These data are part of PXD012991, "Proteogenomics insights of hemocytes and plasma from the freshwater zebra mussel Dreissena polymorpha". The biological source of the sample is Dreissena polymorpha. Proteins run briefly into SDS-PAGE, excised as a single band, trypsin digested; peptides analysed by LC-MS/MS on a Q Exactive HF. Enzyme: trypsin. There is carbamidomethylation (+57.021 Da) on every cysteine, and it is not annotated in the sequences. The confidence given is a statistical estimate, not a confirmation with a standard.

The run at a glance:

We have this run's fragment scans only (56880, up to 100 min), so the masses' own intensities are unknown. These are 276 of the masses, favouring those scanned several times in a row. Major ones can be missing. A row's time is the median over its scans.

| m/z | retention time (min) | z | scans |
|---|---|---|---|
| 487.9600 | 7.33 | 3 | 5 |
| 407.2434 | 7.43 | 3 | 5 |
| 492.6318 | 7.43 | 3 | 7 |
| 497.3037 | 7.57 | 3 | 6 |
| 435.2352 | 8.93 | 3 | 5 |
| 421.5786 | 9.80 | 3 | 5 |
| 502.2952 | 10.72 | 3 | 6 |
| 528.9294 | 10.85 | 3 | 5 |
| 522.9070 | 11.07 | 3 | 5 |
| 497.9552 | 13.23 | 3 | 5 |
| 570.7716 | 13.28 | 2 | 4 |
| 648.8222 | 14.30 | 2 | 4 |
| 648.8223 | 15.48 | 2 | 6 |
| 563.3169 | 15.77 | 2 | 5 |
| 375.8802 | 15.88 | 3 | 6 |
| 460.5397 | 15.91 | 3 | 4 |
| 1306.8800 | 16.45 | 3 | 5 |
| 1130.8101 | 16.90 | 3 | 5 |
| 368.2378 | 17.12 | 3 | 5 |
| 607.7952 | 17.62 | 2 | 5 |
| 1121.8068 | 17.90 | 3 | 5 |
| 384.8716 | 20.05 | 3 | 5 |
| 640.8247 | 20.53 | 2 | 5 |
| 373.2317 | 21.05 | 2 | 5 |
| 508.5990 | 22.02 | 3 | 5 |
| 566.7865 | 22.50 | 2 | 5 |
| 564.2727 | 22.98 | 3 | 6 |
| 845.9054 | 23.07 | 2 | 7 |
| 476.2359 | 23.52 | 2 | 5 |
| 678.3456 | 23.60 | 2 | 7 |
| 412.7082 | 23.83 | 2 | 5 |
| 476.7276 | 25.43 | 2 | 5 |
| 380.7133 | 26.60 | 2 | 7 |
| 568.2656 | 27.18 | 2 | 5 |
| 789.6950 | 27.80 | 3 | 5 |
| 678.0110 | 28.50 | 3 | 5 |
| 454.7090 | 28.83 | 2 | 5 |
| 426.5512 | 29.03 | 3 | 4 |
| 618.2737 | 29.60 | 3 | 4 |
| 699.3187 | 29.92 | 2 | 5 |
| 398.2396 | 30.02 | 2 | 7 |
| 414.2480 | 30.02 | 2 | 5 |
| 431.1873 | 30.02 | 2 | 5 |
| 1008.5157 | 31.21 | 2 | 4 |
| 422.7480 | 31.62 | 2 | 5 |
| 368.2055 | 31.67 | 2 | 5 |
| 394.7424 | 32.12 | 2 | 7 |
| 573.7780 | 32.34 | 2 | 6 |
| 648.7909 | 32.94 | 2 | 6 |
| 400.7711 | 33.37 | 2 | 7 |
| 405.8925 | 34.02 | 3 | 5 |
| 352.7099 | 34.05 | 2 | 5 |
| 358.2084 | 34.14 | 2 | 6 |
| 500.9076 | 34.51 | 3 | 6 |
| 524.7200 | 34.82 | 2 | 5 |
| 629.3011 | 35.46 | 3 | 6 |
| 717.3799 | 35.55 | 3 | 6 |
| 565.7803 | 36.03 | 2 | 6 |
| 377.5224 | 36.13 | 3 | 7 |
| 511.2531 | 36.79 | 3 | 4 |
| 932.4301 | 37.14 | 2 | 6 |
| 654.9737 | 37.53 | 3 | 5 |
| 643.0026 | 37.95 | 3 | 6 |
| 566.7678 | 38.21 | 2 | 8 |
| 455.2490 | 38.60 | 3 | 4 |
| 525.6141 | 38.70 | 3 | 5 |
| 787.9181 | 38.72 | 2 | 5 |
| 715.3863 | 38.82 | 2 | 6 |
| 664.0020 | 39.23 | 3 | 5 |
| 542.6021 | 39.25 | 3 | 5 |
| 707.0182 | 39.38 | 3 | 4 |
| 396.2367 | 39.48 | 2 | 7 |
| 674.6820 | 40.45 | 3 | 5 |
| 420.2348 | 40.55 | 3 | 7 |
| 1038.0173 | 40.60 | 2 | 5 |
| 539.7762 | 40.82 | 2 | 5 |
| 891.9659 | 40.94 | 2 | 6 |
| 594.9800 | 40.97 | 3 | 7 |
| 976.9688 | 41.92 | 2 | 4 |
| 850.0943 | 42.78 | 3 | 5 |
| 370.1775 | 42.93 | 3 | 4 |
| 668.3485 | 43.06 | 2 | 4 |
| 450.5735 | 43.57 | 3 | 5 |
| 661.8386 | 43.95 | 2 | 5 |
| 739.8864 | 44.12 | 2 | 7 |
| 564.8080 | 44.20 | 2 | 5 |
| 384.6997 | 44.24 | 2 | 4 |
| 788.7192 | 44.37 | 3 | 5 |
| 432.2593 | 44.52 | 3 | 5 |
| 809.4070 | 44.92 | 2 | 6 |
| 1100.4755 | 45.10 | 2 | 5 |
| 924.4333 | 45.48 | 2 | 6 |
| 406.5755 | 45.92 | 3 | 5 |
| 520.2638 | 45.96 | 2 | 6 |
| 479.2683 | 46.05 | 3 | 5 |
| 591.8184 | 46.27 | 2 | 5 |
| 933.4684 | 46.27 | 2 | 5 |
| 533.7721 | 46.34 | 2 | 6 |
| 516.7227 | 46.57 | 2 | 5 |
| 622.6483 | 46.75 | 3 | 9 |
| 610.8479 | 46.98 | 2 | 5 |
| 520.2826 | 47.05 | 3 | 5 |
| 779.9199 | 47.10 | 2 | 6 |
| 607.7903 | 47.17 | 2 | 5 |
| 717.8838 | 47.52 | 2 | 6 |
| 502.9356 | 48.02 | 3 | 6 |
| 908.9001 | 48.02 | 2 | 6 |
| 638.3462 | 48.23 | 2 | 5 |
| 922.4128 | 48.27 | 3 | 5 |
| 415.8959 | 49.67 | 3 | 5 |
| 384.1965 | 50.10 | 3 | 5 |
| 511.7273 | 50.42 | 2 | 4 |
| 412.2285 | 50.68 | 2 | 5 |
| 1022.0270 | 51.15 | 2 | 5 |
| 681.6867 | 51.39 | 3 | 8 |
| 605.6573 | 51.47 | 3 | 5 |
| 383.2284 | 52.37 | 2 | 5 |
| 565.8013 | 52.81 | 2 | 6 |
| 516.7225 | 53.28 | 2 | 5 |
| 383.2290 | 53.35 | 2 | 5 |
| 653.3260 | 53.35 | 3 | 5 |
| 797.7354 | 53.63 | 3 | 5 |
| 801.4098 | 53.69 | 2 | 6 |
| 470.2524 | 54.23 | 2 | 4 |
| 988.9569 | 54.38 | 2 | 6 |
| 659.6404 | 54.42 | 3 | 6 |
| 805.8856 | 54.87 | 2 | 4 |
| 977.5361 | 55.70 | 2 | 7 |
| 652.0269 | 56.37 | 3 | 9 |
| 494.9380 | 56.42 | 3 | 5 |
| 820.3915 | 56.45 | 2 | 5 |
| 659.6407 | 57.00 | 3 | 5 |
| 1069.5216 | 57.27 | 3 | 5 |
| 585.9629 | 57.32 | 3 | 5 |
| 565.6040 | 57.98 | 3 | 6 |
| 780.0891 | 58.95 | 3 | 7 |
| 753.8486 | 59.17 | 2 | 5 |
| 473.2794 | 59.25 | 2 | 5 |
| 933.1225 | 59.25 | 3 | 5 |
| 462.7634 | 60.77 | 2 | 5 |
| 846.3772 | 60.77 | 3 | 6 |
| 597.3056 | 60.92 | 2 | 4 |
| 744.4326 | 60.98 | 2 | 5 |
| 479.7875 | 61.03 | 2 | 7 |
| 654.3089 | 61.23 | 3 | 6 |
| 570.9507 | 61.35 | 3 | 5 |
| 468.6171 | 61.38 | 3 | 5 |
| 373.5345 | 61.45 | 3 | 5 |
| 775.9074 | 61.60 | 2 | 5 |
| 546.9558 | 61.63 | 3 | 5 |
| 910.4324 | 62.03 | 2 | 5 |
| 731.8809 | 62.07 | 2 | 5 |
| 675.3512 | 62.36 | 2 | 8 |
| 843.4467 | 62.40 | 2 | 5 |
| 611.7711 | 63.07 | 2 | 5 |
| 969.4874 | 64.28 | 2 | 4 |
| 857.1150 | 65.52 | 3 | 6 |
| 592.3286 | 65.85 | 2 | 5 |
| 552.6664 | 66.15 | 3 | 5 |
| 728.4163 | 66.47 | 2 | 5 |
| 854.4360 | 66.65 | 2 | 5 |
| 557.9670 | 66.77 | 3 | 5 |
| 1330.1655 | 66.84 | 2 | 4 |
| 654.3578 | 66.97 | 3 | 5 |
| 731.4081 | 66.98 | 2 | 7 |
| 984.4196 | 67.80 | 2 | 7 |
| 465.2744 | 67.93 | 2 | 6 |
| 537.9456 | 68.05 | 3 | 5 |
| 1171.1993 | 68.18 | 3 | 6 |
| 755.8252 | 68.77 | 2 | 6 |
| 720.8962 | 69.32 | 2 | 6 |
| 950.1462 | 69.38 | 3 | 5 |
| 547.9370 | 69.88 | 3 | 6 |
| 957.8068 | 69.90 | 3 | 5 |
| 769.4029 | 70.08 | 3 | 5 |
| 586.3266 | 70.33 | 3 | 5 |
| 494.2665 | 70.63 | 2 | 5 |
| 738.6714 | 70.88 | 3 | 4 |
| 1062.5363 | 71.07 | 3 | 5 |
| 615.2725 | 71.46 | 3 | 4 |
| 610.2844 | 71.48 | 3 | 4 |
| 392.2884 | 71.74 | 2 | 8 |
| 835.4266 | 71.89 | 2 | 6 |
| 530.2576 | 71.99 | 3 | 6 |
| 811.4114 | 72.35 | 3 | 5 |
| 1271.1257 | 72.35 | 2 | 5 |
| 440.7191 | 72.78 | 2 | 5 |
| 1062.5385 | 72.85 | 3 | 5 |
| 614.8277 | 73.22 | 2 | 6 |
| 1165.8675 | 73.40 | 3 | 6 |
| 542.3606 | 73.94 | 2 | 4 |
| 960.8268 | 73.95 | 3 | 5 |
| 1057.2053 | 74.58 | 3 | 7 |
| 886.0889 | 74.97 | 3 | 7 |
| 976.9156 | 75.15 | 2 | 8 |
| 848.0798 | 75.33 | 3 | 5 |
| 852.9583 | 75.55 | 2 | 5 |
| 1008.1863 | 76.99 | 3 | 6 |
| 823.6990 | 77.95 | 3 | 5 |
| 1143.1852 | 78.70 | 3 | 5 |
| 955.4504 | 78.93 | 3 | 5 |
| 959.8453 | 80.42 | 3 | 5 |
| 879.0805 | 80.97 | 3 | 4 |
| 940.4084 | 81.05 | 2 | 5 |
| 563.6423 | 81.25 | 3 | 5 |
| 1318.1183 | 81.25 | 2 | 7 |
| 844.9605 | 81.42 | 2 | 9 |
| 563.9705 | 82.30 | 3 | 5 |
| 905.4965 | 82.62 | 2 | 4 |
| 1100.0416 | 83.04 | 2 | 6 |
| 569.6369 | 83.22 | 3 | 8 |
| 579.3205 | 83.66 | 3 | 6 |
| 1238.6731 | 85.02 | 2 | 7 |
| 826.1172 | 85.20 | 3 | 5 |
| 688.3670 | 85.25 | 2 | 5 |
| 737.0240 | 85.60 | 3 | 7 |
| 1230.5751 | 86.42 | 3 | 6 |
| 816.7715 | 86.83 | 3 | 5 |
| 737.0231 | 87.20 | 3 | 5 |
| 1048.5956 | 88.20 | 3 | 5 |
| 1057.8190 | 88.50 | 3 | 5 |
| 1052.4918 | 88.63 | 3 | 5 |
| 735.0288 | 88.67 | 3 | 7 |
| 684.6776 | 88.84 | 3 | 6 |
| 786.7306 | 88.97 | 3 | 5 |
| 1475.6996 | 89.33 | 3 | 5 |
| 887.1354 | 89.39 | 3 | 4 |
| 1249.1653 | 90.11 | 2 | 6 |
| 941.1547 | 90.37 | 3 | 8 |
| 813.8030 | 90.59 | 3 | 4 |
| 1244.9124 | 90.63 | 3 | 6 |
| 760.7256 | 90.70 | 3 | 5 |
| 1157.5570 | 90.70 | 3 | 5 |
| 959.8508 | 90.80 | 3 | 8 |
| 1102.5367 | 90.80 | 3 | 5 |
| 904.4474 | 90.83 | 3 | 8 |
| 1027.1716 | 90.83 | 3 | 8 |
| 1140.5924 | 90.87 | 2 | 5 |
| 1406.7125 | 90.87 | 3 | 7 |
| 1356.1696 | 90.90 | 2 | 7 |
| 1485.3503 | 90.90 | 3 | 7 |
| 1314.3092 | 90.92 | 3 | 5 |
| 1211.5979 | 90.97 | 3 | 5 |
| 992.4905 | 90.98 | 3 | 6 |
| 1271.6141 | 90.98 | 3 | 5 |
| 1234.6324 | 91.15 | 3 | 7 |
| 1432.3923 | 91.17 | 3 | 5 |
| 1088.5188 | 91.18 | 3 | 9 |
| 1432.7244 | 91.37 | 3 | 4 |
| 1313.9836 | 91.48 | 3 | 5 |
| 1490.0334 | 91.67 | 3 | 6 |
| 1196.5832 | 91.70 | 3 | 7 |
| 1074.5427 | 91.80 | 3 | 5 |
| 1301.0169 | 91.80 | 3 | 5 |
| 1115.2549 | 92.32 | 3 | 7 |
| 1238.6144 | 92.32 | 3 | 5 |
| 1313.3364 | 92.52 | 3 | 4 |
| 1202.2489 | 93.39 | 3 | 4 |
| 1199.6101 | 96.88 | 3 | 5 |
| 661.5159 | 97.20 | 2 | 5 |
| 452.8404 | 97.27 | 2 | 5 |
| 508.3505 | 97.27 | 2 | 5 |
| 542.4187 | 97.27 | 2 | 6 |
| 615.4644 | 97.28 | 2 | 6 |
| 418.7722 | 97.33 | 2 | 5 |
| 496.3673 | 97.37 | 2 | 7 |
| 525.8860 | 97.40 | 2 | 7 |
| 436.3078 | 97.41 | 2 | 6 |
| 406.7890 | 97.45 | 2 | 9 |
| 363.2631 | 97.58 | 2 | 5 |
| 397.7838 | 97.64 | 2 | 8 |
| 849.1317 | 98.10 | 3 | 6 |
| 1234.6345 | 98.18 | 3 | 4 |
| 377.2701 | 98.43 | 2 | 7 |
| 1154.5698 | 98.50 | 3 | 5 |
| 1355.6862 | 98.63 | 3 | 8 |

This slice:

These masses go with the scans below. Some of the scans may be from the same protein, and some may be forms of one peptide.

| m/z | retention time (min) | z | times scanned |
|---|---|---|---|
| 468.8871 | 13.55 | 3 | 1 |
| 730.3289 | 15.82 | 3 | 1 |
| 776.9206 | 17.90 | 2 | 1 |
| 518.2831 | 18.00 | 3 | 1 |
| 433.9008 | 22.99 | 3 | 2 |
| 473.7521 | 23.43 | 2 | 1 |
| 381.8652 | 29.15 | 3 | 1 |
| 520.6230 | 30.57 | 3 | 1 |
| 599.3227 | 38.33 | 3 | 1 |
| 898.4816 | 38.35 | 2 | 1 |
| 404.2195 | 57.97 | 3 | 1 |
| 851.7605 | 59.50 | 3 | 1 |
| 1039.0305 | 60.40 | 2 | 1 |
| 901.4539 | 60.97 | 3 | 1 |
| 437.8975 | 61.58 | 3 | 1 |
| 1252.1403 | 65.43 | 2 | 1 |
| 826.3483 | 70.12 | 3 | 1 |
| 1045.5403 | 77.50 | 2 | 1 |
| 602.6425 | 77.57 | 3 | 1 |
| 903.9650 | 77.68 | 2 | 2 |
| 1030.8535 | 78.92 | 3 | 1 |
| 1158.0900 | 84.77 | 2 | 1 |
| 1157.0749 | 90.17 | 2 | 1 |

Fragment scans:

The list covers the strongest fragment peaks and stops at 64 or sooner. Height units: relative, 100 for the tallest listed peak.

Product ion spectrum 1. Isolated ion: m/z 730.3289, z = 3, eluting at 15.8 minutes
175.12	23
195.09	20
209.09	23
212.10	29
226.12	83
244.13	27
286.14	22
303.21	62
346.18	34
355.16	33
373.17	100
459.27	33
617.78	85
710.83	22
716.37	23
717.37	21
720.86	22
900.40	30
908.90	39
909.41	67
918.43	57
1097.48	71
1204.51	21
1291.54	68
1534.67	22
Ranking:
  DKEPNADKSGNDSDEQLNGR (very strong, 99%)
Source protein: Uncharacterized protein (DPMN_015265, A0A9D4NB96)
Fragment assignments:
ion	m/z
y1	175.12
y3	346.18
y4	459.27
y6	716.37
y8	918.43
y11	1204.51
y12	1291.54
y14	1534.67
y17^2	908.90
b2	244.13
b3	373.17
y8-H2O	900.40
b2-H2O	226.12
b3-H2O	355.16
internal PN	212.10
y17^2 13C	909.41

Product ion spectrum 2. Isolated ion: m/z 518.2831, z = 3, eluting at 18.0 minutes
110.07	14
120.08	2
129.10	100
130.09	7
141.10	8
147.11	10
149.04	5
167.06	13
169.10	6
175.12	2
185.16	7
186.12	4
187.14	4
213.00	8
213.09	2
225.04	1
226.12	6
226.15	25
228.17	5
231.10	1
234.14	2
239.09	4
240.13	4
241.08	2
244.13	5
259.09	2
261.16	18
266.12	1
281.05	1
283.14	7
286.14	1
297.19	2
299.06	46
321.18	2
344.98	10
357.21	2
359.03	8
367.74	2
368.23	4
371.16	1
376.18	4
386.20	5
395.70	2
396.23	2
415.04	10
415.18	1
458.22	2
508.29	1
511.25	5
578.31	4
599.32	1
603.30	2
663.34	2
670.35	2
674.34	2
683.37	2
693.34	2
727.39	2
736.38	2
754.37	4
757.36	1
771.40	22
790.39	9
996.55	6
Ranking:
  VKEEAPKPANIDNK (very strong, 99%)
Source protein: Uncharacterized protein (DPMN_015265, A0A9D4NB96)
Fragment assignments:
ion	m/z
y1	147.11
y2	261.16
y3	376.18
y5	603.30
y6	674.34
y7	771.40
y7^2	386.20
y9	996.55
y12^2	663.34
y13^2	727.39
b2	228.17
b3	357.21
y1-H2O	129.10
y1-NH3	130.09
y2-NH3	244.13
y7-NH3	754.37
internal PAN	283.14
internal APK	297.19
internal PANI	396.23
internal KEEA	458.22
internal PKPAN	508.29
internal PANID	511.25

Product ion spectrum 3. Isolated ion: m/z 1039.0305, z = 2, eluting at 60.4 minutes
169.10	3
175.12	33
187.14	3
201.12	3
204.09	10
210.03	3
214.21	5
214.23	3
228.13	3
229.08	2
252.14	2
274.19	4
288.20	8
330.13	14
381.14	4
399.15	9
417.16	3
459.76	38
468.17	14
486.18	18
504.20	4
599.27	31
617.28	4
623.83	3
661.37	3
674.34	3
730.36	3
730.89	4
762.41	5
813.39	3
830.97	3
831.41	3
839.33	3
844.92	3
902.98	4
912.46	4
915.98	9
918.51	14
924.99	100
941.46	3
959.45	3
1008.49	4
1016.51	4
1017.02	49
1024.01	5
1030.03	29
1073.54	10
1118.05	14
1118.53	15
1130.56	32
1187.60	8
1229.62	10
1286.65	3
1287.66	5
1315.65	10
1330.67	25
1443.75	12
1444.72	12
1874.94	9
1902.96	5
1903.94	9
Ranking:
  (ac)-ADTSSLLTVGGDRTTGQTVR (very strong, 99%)
Source protein: T-complex protein 1 subunit alpha (DPMN_102628, A0A9D4LJC9)
Fragment assignments:
ion	m/z
y1	175.12
y2	274.19
y6	661.37
y7	762.41
y8	918.51
y12^2	623.83
y14^2	730.89
y16^2	830.97
y18^2	924.99
b2	229.08
b3	330.13
b4	417.16
b5	504.20
b6	617.28
b7	730.36
b8	831.41
b13	1315.65
b19	1902.96
y9-NH3	1016.51
y10-NH3	1073.54
y11-NH3	1130.56
y12-NH3	1229.62
y13-NH3	1330.67
y14-NH3	1443.75
y18-H2O^2	915.98
b4-H2O	399.15
b5-H2O	486.18
b6-H2O	599.27
b8-H2O	813.39
b9-H2O	912.46
a13	1287.66
a19	1874.94
precursor-H2O^2	1030.03
internal SL	201.12

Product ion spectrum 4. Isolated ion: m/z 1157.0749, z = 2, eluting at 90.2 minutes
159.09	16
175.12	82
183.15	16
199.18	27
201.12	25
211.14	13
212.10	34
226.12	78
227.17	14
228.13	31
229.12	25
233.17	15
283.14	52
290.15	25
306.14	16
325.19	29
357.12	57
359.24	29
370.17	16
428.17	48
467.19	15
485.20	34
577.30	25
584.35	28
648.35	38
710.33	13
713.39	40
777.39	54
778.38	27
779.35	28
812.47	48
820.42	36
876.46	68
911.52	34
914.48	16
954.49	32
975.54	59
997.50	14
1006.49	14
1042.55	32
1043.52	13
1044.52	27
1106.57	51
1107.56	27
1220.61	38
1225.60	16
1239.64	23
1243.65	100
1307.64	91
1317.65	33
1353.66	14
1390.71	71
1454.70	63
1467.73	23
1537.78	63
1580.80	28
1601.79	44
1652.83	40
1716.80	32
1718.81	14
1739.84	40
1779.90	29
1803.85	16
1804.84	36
Ranking:
  IIGPQSDFFSNMVVEAAM(ox)AIR as its M+1 isotope (strong, 95%)
Source protein: T-complex protein 1 subunit alpha (DPMN_102628, A0A9D4LJC9)
Fragment assignments:
ion	m/z
y1	175.12
y3	359.24
y5	577.30
y6	648.35
y7	777.39
y8	876.46
y9	975.54
y10	1106.57
y11	1220.61
y12	1307.64
y13	1454.70
y14	1601.79
y15	1716.80
y16	1803.85
b2	227.17
y6-CH4SO	584.35
y7-CH4SO	713.39
y12-CH4SO	1243.65
y13-CH4SO	1390.71
y14-CH4SO	1537.78
y16-CH4SO	1739.84
b16-NH3	1718.81
a2	199.18
internal GPQ	283.14
internal GPQS	370.17
y16 13C	1804.84

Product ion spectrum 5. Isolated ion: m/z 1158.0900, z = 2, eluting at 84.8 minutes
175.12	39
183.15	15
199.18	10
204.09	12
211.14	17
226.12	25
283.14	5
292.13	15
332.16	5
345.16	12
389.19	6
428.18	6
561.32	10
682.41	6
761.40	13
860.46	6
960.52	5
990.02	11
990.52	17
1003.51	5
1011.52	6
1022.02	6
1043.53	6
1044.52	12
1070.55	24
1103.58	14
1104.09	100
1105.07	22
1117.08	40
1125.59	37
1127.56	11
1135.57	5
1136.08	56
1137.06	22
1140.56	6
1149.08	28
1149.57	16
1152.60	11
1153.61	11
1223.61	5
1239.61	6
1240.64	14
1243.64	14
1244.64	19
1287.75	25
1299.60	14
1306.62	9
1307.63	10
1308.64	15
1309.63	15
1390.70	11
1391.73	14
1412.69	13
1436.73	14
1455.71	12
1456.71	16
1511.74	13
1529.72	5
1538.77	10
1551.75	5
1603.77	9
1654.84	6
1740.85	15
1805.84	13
Ranking:
  IIGPQSDFFSNM(ox)VVEAAMAIR as its M+3 isotope (weak, 40%)
  IIGPQSDFFSN(deam)M(ox)VVEAAMAIR as its M+2 isotope (very weak, 25%)
  KDLYANVVLSGGTTMFSGIADR (very weak, 10%)
Source protein: T-complex protein 1 subunit alpha (DPMN_102628, A0A9D4LJC9), if the peptide is right
Fragment assignments under the best match:
ion	m/z
y1	175.12
y5	561.32
y7	761.40
y8	860.46
y12	1307.63
b14	1551.75
y12-CH4SO	1243.64
y13-CH4SO	1390.70
b17-NH3	1805.84
a2	199.18
y12-CH4SO 13C	1244.64
y12 13C	1308.64
y12 13C2	1309.63

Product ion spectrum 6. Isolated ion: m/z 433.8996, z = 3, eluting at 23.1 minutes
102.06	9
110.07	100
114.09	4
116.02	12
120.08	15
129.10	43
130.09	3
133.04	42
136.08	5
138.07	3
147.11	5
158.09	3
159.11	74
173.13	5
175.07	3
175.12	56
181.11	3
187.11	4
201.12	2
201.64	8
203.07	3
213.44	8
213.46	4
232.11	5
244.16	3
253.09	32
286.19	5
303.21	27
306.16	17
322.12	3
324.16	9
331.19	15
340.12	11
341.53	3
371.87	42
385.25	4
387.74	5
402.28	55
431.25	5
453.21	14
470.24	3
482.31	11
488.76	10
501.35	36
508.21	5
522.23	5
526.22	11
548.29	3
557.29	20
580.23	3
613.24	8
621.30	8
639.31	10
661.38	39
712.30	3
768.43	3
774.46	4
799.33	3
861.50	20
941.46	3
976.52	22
Ranking:
  SVHDSLCVVKR (very strong, 99%)
Source protein: T-complex protein 1 subunit alpha (DPMN_102628, A0A9D4LJC9)
Fragment assignments:
ion	m/z
y1	175.12
y2	303.21
y3	402.28
y3^2	201.64
y4	501.35
y5	661.38
y5^2	331.19
y6	774.46
y6^2	387.74
y7	861.50
y7^2	431.25
y8	976.52
y8^2	488.76
y9^2	557.29
y9^3	371.87
b2	187.11
b3	324.16
b5	526.22
b6	639.31
b7	799.33
y1-NH3	158.09
y2-NH3	286.19
y3-NH3	385.25
y9-H2O^2	548.29
b3-H2O	306.16
b5-H2O	508.21
b6-H2O	621.30
a2	159.11
internal SL-CO	173.13
internal DS-CO	175.07
internal SL	201.12
internal DS	203.07
internal HD	253.09
internal HDS-H2O	322.12
internal HDS	340.12
internal HDSL	453.21
imm H	110.07
imm C(cam)	133.04

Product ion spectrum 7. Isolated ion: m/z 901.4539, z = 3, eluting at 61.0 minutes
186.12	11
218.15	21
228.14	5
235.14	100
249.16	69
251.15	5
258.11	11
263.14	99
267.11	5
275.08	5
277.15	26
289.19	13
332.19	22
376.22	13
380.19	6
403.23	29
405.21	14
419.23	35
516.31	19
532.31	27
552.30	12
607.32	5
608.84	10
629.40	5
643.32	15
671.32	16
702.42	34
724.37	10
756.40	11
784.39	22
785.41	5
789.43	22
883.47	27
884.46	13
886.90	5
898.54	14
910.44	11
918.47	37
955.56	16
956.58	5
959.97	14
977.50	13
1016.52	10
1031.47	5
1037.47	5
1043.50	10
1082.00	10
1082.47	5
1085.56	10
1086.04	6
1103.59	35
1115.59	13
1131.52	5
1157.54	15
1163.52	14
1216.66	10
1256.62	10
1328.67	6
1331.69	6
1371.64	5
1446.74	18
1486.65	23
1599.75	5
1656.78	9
Ranking:
  YIQEHLVCNVDDLGKECIINAAK (strong, 90%)
Source protein: T-complex protein 1 subunit alpha (DPMN_102628, A0A9D4LJC9)
Fragment assignments:
ion	m/z
y2	218.15
y3	289.19
y4	403.23
y5	516.31
y6	629.40
y7	789.43
y8	918.47
y10	1103.59
y10^2	552.30
y11	1216.66
y11^2	608.84
y12	1331.69
y13	1446.74
y16^2	910.44
y17^2	959.97
y18^2	1016.52
b2	277.15
b3	405.21
b5	671.32
b6	784.39
b7	883.47
b8	1043.50
b9	1157.54
b10	1256.62
b11	1371.64
b12	1486.65
b13	1599.75
b14	1656.78
b17^2	1037.47
a2	249.16
a5	643.32
a6	756.40
internal GK	186.12
internal IN	228.14
internal HL	251.15
internal QE	258.11
internal EH	267.11
internal CN	275.08
internal EHL	380.19

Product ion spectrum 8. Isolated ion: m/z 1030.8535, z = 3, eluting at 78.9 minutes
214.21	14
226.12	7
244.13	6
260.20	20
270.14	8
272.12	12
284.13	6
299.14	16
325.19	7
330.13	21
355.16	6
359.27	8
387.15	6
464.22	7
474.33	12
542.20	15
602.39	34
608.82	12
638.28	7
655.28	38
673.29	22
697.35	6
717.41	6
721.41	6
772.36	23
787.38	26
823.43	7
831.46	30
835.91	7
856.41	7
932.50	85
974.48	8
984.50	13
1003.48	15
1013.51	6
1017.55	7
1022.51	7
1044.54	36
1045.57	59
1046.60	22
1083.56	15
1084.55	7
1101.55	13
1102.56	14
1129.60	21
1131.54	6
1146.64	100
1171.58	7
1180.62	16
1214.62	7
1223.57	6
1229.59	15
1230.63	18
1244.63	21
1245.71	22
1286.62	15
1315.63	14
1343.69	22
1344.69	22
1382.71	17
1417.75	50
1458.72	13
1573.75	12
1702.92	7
Ranking:
  SSLGPEGLDKM(ox)LVDDVGDVTITNDGATILK as its M+1 isotope (very strong, 99%)
Source protein: T-complex protein 1 subunit alpha (DPMN_102628, A0A9D4LJC9)
Fragment assignments:
ion	m/z
y2	260.20
y4	474.33
y6	602.39
y7	717.41
y8	831.46
y9	932.50
y10	1045.57
y11	1146.64
y12	1245.71
y14	1417.75
b9	856.41
b10	984.50
b11	1131.54
b12	1244.63
b13	1343.69
b14	1458.72
b15	1573.75
b15^2	787.38
y11-NH3	1129.60
y20-H2O^2	1044.54
b3-H2O	270.14
b12-CH4SO	1180.62
internal DK	244.13
internal DVG	272.12
internal GPE	284.13
internal VDD	330.13
internal DDVG	387.15
b13 13C	1344.69

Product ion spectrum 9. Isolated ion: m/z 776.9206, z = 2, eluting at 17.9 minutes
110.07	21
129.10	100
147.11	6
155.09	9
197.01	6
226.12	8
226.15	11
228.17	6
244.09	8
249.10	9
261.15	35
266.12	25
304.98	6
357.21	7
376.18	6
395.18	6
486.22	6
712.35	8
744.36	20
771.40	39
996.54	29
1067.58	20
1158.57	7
The same neutral mass as scan 2, at another charge and at about the same time. Shared peaks include scan 2's b2, b3, y1, y2, y3, y7 and y9.
Ranking:
  VKEEAPKPANIDNK (very strong, 99%)
Source protein: Uncharacterized protein (DPMN_015265, A0A9D4NB96)
Fragment assignments:
ion	m/z
y1	147.11
y2	261.15
y3	376.18
y7	771.40
y9	996.54
y10	1067.58
b2	228.17
b3	357.21
y1-H2O	129.10

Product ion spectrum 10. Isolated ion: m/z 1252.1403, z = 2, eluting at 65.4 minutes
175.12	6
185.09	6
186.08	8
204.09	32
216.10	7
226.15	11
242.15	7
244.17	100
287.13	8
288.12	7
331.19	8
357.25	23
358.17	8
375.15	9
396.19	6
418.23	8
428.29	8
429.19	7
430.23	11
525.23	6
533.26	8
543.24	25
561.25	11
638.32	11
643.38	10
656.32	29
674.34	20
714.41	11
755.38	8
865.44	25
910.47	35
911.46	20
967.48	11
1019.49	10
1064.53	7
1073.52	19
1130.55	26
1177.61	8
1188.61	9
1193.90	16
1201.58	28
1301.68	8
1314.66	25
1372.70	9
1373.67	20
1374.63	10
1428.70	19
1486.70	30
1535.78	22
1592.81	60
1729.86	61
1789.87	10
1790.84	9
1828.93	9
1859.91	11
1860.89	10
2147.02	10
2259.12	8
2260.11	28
Ranking:
  SSAESVLVHGYALNCTVASQALPK as its M+1 isotope (very strong, 99%)
Source protein: T-complex protein 1 subunit alpha (DPMN_102628, A0A9D4LJC9)
Fragment assignments:
ion	m/z
y2	244.17
y3	357.25
y4	428.29
y6	643.38
y7	714.41
y11	1188.61
y12	1301.68
y13	1372.70
y14	1535.78
y15	1592.81
y16	1729.86
y16^2	865.44
y17	1828.93
b4	375.15
b6	561.25
b7	674.34
b9	910.47
b10	967.48
b11	1130.55
b12	1201.58
b13	1314.66
b14	1428.70
b18	1859.91
b21^2	1073.52
b22	2259.12
y2-H2O	226.15
b6-H2O	543.24
b7-H2O	656.32
b8-H2O	755.38
internal SQ	216.10
internal ASQ	287.13
internal SAE	288.12
internal ASQA	358.17
internal HGYA	429.19
b22 13C	2260.11

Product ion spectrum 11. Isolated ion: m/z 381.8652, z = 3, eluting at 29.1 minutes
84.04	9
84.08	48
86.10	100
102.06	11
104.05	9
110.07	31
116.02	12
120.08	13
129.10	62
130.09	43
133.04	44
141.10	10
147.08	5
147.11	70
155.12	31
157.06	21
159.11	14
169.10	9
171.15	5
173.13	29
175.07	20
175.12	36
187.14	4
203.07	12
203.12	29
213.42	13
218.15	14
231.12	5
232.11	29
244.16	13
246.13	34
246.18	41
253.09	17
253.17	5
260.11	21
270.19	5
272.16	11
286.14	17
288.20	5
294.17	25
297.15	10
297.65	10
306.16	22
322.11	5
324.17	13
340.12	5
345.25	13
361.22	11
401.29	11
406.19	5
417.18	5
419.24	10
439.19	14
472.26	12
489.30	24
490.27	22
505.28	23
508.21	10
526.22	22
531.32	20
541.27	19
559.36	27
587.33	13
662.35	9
Compared with scan 6, the neutral mass is about 156.10 Da lighter. Shared peaks include that scan's b3 and b5. Shifted by that mass: scan 6's y2 to 147.11 (y1 here), y3 to 246.18 (y2 here), y4 to 345.25 (y3 here), y5 to 505.28 (y4 here).
Ranking:
  SVHDSLCVVK (very strong, 99%)
Source protein: T-complex protein 1 subunit alpha (DPMN_102628, A0A9D4LJC9)
Fragment assignments:
ion	m/z
y1	147.11
y2	246.18
y3	345.25
y3^2	173.13
y4	505.28
b3	324.17
b4	439.19
b5	526.22
y1-H2O	129.10
y1-NH3	130.09
b2-H2O	169.10
b3-H2O	306.16
b5-H2O	508.21
a2	159.11
internal HDS-H2O	322.11
internal HDS	340.12
internal LCVV	472.26
imm K-NH3	84.08
imm L/I	86.10
imm H	110.07
imm C(cam)	133.04

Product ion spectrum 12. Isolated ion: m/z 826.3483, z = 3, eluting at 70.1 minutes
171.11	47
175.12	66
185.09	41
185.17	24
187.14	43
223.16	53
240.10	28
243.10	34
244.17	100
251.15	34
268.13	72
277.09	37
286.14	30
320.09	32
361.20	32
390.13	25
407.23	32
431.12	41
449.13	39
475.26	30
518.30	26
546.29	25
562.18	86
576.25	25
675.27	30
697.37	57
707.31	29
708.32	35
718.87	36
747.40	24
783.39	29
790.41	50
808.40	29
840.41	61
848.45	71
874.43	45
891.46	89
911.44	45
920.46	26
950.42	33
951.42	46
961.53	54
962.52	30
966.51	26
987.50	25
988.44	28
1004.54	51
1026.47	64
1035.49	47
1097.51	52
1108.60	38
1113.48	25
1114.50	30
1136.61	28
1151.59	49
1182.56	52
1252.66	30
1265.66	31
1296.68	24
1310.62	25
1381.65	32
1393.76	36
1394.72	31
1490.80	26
Ranking:
  (ac)-AEM(ox)GDIGEDFEQADAGSSTTYPK (very strong, 99%)
Source protein: Translation initiation factor 5A-like N-terminal domain-containing protein (DPMN_101013, A0A9D4R7Y2)
Fragment assignments:
ion	m/z
y2	244.17
y3	407.23
y7	783.39
y8	840.41
y9	911.44
y10	1026.47
y11	1097.51
b2	243.10
b3	390.13
b5	562.18
b6	675.27
internal GDI	286.14
internal M(ox)GD	320.09
Probable second peptide in the scan: HIFVSCEDPKEAVEWYTVIR [z=3] - y1 175.12, b2 251.15, y7 966.51, y9 1136.61, y10 1265.66, y12 1490.80

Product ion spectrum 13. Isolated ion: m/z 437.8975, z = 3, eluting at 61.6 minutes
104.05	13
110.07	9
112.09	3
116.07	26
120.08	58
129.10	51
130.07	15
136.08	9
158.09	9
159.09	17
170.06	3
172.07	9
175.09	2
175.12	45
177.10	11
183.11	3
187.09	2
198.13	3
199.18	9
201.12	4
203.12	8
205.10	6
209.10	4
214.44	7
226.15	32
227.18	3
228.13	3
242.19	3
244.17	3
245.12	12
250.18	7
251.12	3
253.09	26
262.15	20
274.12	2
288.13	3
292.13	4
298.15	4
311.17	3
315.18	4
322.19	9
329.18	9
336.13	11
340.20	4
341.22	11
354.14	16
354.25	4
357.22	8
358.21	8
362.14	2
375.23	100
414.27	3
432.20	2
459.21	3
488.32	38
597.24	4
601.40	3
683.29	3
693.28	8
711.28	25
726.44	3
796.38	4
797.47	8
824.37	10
Ranking:
  DHTWGNLILSR (very strong, 99%)
Source protein: PGAP2-interacting protein (DPMN_115291, A0A9D4KMJ5)
Fragment assignments:
ion	m/z
y1	175.12
y2	262.15
y3	375.23
y4	488.32
y5	601.40
b2	253.09
b3	354.14
b5	597.24
b6	711.28
b7	824.37
y1-NH3	158.09
y2-NH3	245.12
y3-H2O	357.22
y3-NH3	358.21
b3-H2O	336.13
b6-H2O	693.28
a6	683.29
internal GN	172.07
internal LS-H2O	183.11
internal LS	201.12
internal NL	228.13
internal TW	288.13
internal NLI	341.22
imm H	110.07
imm R-NH3	112.09
imm W	159.09

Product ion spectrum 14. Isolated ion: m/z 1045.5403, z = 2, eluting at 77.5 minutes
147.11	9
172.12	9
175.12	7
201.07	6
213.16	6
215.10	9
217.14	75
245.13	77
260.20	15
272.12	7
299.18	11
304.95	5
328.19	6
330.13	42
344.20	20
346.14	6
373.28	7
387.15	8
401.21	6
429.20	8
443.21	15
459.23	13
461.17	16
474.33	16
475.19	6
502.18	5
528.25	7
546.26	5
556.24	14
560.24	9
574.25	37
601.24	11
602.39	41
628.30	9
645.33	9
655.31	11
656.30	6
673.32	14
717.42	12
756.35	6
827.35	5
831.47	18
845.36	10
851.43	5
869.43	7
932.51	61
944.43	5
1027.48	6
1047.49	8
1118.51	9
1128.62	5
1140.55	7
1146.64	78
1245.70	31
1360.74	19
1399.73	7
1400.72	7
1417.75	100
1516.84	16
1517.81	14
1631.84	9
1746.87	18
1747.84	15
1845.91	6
Ranking:
  MLVDDVGDVTITNDGATILK (very strong, 99%)
Source protein: T-complex protein 1 subunit alpha (DPMN_102628, A0A9D4LJC9)
Fragment assignments:
ion	m/z
y1	147.11
y2	260.20
y3	373.28
y4	474.33
y6	602.39
y7	717.42
y8	831.47
y9	932.51
y11	1146.64
y12	1245.70
y13	1360.74
y14	1417.75
y15	1516.84
y16	1631.84
y17	1746.87
y18	1845.91
b2	245.13
b3	344.20
b4	459.23
b5	574.25
b6	673.32
b8	845.36
b9	944.43
y11-H2O	1128.62
y14-H2O	1399.73
y14-NH3	1400.72
b5-H2O	556.24
b6-H2O	655.31
b8-H2O	827.35
b10-H2O	1027.48
b11-H2O	1140.55
a2	217.14
a5	546.26
a6	645.33
internal LV	213.16
internal VD	215.10
internal DVG	272.12
internal LVD	328.19
internal VDD	330.13
internal DDVG	387.15
internal VDDV	429.20
internal LVDD	443.21

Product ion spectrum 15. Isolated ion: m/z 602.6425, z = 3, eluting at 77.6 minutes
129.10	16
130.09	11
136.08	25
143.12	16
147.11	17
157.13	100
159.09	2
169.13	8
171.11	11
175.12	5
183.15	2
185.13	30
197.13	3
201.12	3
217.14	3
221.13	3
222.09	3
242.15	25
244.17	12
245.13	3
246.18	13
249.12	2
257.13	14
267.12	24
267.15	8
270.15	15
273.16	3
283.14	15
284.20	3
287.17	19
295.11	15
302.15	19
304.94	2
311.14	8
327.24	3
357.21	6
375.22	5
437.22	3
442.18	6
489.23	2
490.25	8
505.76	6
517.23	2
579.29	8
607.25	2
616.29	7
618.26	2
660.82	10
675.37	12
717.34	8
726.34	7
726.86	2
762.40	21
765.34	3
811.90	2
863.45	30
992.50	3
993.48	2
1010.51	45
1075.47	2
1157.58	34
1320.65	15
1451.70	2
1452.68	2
Ranking:
  ALGLMYFFTSGKDEVK (very strong, 99%)
Source protein: Obg-like ATPase 1 (DPMN_128752, A0A9D4H1F8)
Fragment assignments:
ion	m/z
y1	147.11
y2	246.18
y3	375.22
y4	490.25
y6	675.37
y7	762.40
y8	863.45
y9	1010.51
y9^2	505.76
y10	1157.58
y10^2	579.29
y11	1320.65
y11^2	660.82
y12^2	726.34
b2	185.13
b3	242.15
y1-H2O	129.10
y1-NH3	130.09
y3-H2O	357.21
y9-H2O	992.50
y9-NH3	993.48
y12-H2O^2	717.34
a2	157.13
internal LG-CO	143.12
internal LG	171.11
internal LM-CO	217.14
internal FT-CO	221.13
internal LM	245.13
internal FT	249.12
internal MY-CO	267.12
internal SGK	273.16
internal YF-CO	283.14
internal LGL	284.20
internal MY	295.11
internal GLM	302.15
internal YF	311.14
internal MYF	442.18
imm Y	136.08

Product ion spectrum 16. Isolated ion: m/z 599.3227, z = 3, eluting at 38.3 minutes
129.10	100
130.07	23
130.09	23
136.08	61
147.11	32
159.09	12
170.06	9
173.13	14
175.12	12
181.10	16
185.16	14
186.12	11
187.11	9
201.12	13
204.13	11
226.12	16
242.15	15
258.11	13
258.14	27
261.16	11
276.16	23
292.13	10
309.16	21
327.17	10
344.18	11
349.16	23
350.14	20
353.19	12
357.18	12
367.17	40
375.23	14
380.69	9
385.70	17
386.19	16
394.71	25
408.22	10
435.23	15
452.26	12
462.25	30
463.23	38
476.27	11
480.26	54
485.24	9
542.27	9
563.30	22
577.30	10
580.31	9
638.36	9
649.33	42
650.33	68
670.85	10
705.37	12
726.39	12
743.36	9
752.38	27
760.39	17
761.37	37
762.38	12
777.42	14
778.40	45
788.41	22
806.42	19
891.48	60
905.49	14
Ranking:
  QTHIPQTVIQSSTVEK (very strong, 99%)
Source protein: Beta-lactamase-related domain-containing protein (DPMN_111493, A0A9D4KDY5)
Fragment assignments:
ion	m/z
y1	147.11
y2	276.16
y3	375.23
y4	476.27
y5	563.30
y6	650.33
y7	778.40
y8	891.48
b3	367.17
b4	480.26
b5	577.30
b6	705.37
b6^2	353.19
b7	806.42
b8	905.49
y1-H2O	129.10
y1-NH3	130.09
y2-H2O	258.14
y7-H2O	760.39
y7-NH3	761.37
y7-H2O^2	380.69
b3-H2O	349.16
b3-NH3	350.14
b4-H2O	462.25
b4-NH3	463.23
b6-H2O^2	344.18
b7-H2O	788.41
b7-H2O^2	394.71
b14-NH3^2	752.38
a4	452.26
internal TV-CO	173.13
internal TV	201.12
internal PQ	226.12
internal IQ	242.15
internal PQT-H2O	309.16
internal PQT	327.17

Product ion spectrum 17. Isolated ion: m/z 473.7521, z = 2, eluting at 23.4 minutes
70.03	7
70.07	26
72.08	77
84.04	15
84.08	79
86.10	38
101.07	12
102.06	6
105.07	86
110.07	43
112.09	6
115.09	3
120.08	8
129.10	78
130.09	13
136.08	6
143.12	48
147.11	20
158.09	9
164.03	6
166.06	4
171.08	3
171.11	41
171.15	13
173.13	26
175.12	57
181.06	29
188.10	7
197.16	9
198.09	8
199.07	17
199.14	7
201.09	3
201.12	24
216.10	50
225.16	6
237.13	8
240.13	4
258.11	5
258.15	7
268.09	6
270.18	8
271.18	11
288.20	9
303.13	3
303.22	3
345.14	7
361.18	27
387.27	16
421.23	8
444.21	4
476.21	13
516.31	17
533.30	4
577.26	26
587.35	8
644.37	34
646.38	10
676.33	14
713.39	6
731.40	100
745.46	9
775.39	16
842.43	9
Ranking:
  SQSGAEVLR (very strong, 99%)
Source protein: Beta-lactamase-related domain-containing protein (DPMN_111493, A0A9D4KDY5)
Fragment assignments:
ion	m/z
y1	175.12
y2	288.20
y3	387.27
y4	516.31
y5	587.35
y6	644.37
y7	731.40
b2	216.10
b3	303.13
y1-NH3	158.09
y2-NH3	271.18
y7-H2O	713.39
y8-NH3	842.43
y8-H2O^2	421.23
b2-H2O	198.09
b2-NH3	199.07
a2	188.10
internal SGAE	345.14
imm V	72.08
imm E-H2O	84.04
imm L/I	86.10
imm Q	101.07
imm E	102.06
imm R-NH3	112.09

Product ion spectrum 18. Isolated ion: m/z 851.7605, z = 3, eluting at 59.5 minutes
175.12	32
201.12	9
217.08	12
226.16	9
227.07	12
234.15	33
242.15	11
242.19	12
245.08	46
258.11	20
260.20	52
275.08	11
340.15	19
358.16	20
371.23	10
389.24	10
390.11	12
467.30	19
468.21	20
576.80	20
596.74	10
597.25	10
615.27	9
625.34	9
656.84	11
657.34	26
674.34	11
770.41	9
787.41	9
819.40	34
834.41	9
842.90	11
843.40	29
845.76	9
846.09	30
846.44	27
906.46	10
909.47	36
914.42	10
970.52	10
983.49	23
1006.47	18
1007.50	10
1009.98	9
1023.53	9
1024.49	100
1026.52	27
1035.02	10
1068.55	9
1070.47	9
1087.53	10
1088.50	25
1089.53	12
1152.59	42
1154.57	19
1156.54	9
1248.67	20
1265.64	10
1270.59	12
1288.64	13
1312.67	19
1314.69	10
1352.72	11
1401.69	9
Ranking:
  EDLQEKTDELSLKDSTNAFEIK (strong, 90%)
Source protein: Uncharacterized protein (DPMN_015265, A0A9D4NB96)
Fragment assignments:
ion	m/z
y2	260.20
y3	389.24
y8	909.47
y9	1024.49
y10	1152.59
y10^2	576.80
y12	1352.72
b2	245.08
b3	358.16
b5	615.27
b12	1401.69
y2-H2O	242.19
y3-H2O	371.23
y9-H2O	1006.47
y11-NH3	1248.67
y15-H2O^2	846.44
y19-H2O^2	1089.53
b2-H2O	227.07
b3-H2O	340.15
b4-H2O	468.21
b5-H2O	597.25
b9-H2O	1070.47
b11-H2O	1270.59
a2	217.08
precursor-H2O^3	845.76
precursor-NH3^3	846.09
internal LS	201.12
internal LQ	242.15
internal QE	258.11

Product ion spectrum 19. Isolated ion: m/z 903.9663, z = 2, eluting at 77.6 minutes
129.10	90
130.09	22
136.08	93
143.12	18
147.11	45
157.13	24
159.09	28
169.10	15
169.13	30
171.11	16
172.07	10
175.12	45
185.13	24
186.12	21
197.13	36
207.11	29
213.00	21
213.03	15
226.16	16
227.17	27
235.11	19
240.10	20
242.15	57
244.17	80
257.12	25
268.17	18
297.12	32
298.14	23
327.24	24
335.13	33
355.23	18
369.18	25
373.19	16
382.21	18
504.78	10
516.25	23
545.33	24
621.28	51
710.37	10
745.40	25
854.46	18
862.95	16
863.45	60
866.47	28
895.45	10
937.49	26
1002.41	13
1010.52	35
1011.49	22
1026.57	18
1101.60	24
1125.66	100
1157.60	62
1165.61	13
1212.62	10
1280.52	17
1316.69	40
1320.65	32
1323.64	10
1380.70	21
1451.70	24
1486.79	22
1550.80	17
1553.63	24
Ranking:
  ALGLMYFFTSGKDEVK as its M+1 isotope (very strong, 99%)
Source protein: Obg-like ATPase 1 (DPMN_128752, A0A9D4H1F8)
Fragment assignments:
ion	m/z
y1	147.11
y8	863.45
y9	1010.52
y10	1157.60
y11	1320.65
y12	1451.70
b2	185.13
b3	242.15
b4	355.23
b12	1316.69
y1-H2O	129.10
y1-NH3	130.09
a2	157.13
a4	327.24
imm Y	136.08

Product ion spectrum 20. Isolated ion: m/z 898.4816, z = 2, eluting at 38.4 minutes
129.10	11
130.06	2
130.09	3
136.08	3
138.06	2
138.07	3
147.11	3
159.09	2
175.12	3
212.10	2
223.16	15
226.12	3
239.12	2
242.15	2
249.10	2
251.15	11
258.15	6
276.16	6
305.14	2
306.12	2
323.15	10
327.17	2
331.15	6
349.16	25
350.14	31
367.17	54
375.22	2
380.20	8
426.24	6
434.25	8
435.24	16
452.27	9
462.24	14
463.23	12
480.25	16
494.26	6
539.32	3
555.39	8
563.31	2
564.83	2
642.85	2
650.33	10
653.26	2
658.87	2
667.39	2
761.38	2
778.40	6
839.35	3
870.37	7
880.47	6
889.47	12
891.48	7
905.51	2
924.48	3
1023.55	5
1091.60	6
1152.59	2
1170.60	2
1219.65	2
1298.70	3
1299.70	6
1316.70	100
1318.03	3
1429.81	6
The same neutral mass as scan 16, in a different charge state and at about the same time. Shared peaks include scan 16's b4, y1, y2, y3, y5, y6, y7 and y8.
Ranking:
  QTHIPQTVIQSSTVEK (very strong, 99%)
Source protein: Beta-lactamase-related domain-containing protein (DPMN_111493, A0A9D4KDY5)
Fragment assignments:
ion	m/z
y1	147.11
y2	276.16
y3	375.22
y5	563.31
y6	650.33
y7	778.40
y8	891.48
y10	1091.60
y11	1219.65
y12	1316.70
y13	1429.81
b3	367.17
b4	480.25
y1-H2O	129.10
y1-NH3	130.09
y2-H2O	258.15
y7-NH3	761.38
y12-H2O	1298.70
y12-NH3	1299.70
b2-H2O	212.10
b3-H2O	349.16
b3-NH3	350.14
b4-H2O	462.24
b4-NH3	463.23
a4	452.27
precursor-H2O^2	889.47
internal HI-CO	223.16
internal PQ	226.12
internal TH	239.12
internal IQ	242.15
internal HI	251.15
internal PQT	327.17
internal PQTV	426.24
internal PQTVI	539.32

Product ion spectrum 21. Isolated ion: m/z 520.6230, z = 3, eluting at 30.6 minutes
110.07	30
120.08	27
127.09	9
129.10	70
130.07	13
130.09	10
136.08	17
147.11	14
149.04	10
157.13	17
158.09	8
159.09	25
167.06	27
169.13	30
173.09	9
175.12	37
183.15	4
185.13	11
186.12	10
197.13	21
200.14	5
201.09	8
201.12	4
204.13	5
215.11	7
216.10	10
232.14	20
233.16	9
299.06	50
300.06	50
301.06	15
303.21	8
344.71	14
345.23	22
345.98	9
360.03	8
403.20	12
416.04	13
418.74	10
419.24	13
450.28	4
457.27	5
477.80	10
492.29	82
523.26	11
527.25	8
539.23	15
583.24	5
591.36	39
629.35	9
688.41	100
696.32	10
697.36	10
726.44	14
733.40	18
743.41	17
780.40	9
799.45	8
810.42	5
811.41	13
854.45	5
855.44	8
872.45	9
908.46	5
Ranking:
  KKAEATNEPVFLGR (very strong, 99%)
Source protein: Obg-like ATPase 1 (DPMN_128752, A0A9D4H1F8)
Fragment assignments:
ion	m/z
y1	175.12
y2	232.14
y3	345.23
y4	492.29
y5	591.36
y6	688.41
y6^2	344.71
b2^2	129.10
b4	457.27
b6	629.35
b7	743.41
b8	872.45
y1-NH3	158.09
y2-NH3	215.11
y7-H2O	799.45
internal PV-CO	169.13
internal AT	173.09
internal PV	197.13
internal KA	200.14
internal AE	201.09
internal TN	216.10
imm F	120.08

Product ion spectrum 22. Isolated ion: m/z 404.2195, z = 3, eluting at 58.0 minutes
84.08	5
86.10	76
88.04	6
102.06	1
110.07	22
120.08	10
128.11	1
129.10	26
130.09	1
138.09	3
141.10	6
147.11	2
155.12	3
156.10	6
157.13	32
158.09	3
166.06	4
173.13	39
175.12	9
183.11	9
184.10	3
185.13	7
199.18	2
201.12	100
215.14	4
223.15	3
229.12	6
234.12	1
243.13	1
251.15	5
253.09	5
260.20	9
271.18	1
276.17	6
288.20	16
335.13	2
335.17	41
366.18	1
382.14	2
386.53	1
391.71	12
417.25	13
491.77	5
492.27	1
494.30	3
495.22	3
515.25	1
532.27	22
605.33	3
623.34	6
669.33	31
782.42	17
Ranking:
  DLSIIHDELR (very strong, 99%)
Source protein: Obg-like ATPase 1 (DPMN_128752, A0A9D4H1F8)
Fragment assignments:
ion	m/z
y1	175.12
y2	288.20
y3	417.25
y4	532.27
y5	669.33
y5^2	335.17
y6	782.42
y6^2	391.71
y8^2	491.77
b2	229.12
y1-NH3	158.09
y2-NH3	271.18
y4-NH3	515.25
a1	88.04
a2	201.12
internal EL-CO	215.14
internal IH-CO	223.15
internal EL	243.13
internal IH	251.15
internal HD	253.09
internal IHD	366.18
internal HDE	382.14
internal IHDE	495.22
imm L/I	86.10
imm E	102.06
imm H	110.07

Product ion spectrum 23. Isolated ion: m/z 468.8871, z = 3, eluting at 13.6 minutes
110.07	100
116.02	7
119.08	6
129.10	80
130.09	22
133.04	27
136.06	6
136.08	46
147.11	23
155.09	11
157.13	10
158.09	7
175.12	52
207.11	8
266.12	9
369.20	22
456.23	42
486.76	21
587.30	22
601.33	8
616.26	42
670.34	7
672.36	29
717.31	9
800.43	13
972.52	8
Ranking:
  MREIGTTCSGHR (very strong, 99%)
Source protein: 18 kDa Sin3-associated polypeptide (DPMN_042696, A0A9D4HX49)
Fragment assignments:
ion	m/z
y1	175.12
y3	369.20
y4	456.23
y5	616.26
y6	717.31
b5	587.30
y1-NH3	158.09
b2-NH3^2	136.06
b6-H2O	670.34
imm H	110.07
imm C(cam)	133.04

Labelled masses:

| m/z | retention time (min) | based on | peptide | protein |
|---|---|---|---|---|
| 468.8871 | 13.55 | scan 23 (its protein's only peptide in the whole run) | MREIGTTCSGHR | 18 kDa Sin3-associated polypeptide (A0A9D4HX49) (rests on one peptide) |
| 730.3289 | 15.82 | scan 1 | DKEPNADKSGNDSDEQLNGR | Uncharacterized protein (A0A9D4NB96) |
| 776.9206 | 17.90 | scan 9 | VKEEAPKPANIDNK | Uncharacterized protein (A0A9D4NB96) |
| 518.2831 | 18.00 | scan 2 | VKEEAPKPANIDNK | Uncharacterized protein (A0A9D4NB96) |
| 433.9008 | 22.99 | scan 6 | SVHDSLCVVKR | T-complex protein 1 subunit alpha (A0A9D4LJC9) |
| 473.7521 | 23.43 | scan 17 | SQSGAEVLR | Beta-lactamase-related domain-containing protein (A0A9D4KDY5) |
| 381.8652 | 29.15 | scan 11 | SVHDSLCVVK | T-complex protein 1 subunit alpha (A0A9D4LJC9) |
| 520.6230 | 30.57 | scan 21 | KKAEATNEPVFLGR | Obg-like ATPase 1 (A0A9D4H1F8) |
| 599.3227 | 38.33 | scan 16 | QTHIPQTVIQSSTVEK | Beta-lactamase-related domain-containing protein (A0A9D4KDY5) |
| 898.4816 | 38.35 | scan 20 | QTHIPQTVIQSSTVEK | Beta-lactamase-related domain-containing protein (A0A9D4KDY5) |
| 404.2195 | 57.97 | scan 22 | DLSIIHDELR | Obg-like ATPase 1 (A0A9D4H1F8) |
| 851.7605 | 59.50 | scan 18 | EDLQEKTDELSLKDSTNAFEIK | Uncharacterized protein (A0A9D4NB96) |
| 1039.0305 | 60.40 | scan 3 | (ac)-ADTSSLLTVGGDRTTGQTVR | T-complex protein 1 subunit alpha (A0A9D4LJC9) |
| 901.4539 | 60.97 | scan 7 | YIQEHLVCNVDDLGKECIINAAK | T-complex protein 1 subunit alpha (A0A9D4LJC9) |
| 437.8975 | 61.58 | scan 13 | DHTWGNLILSR | PGAP2-interacting protein (A0A9D4KMJ5) |
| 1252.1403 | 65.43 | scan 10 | SSAESVLVHGYALNCTVASQALPK as its M+1 isotope | T-complex protein 1 subunit alpha (A0A9D4LJC9) |
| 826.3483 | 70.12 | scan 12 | (ac)-AEM(ox)GDIGEDFEQADAGSSTTYPK | Translation initiation factor 5A-like N-terminal domain-containing protein (A0A9D4R7Y2) |
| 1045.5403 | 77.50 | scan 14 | MLVDDVGDVTITNDGATILK | T-complex protein 1 subunit alpha (A0A9D4LJC9) |
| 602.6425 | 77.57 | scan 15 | ALGLMYFFTSGKDEVK | Obg-like ATPase 1 (A0A9D4H1F8) |
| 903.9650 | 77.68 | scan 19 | ALGLMYFFTSGKDEVK as its M+1 isotope | Obg-like ATPase 1 (A0A9D4H1F8) |
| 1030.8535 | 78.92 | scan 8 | SSLGPEGLDKM(ox)LVDDVGDVTITNDGATILK as its M+1 isotope | T-complex protein 1 subunit alpha (A0A9D4LJC9) |
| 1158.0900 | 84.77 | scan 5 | IIGPQSDFFSNM(ox)VVEAAMAIR as its M+3 isotope (only a guess) | T-complex protein 1 subunit alpha (A0A9D4LJC9), if the peptide is right |
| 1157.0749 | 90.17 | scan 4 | IIGPQSDFFSNMVVEAAM(ox)AIR as its M+1 isotope | T-complex protein 1 subunit alpha (A0A9D4LJC9) |

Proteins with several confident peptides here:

- Scans 1, 2, 9 and 18: 3 peptides of Uncharacterized protein (DPMN_015265, A0A9D4NB96). These scans cover residues 93-112, 126-139 and 202-223 of its 345 residues.
- Scans 3, 4, 6, 7, 8, 10, 11 and 14: 8 peptides of T-complex protein 1 subunit alpha (DPMN_102628, A0A9D4LJC9). These scans cover residues 2-21, 37-66, 134-156, 163-183, 207-230 and 394-404 of its 555 residues. Scan 5 may belong here too.
- Scans 15, 19, 21 and 22: 3 peptides of Obg-like ATPase 1 (DPMN_128752, A0A9D4H1F8). These scans cover residues 5-18, 144-153 and 301-316 of its 398 residues.
- Scans 16, 17 and 20: 2 peptides of Beta-lactamase-related domain-containing protein (DPMN_111493, A0A9D4KDY5). These scans cover residues 70-78 and 84-99 of its 201 residues.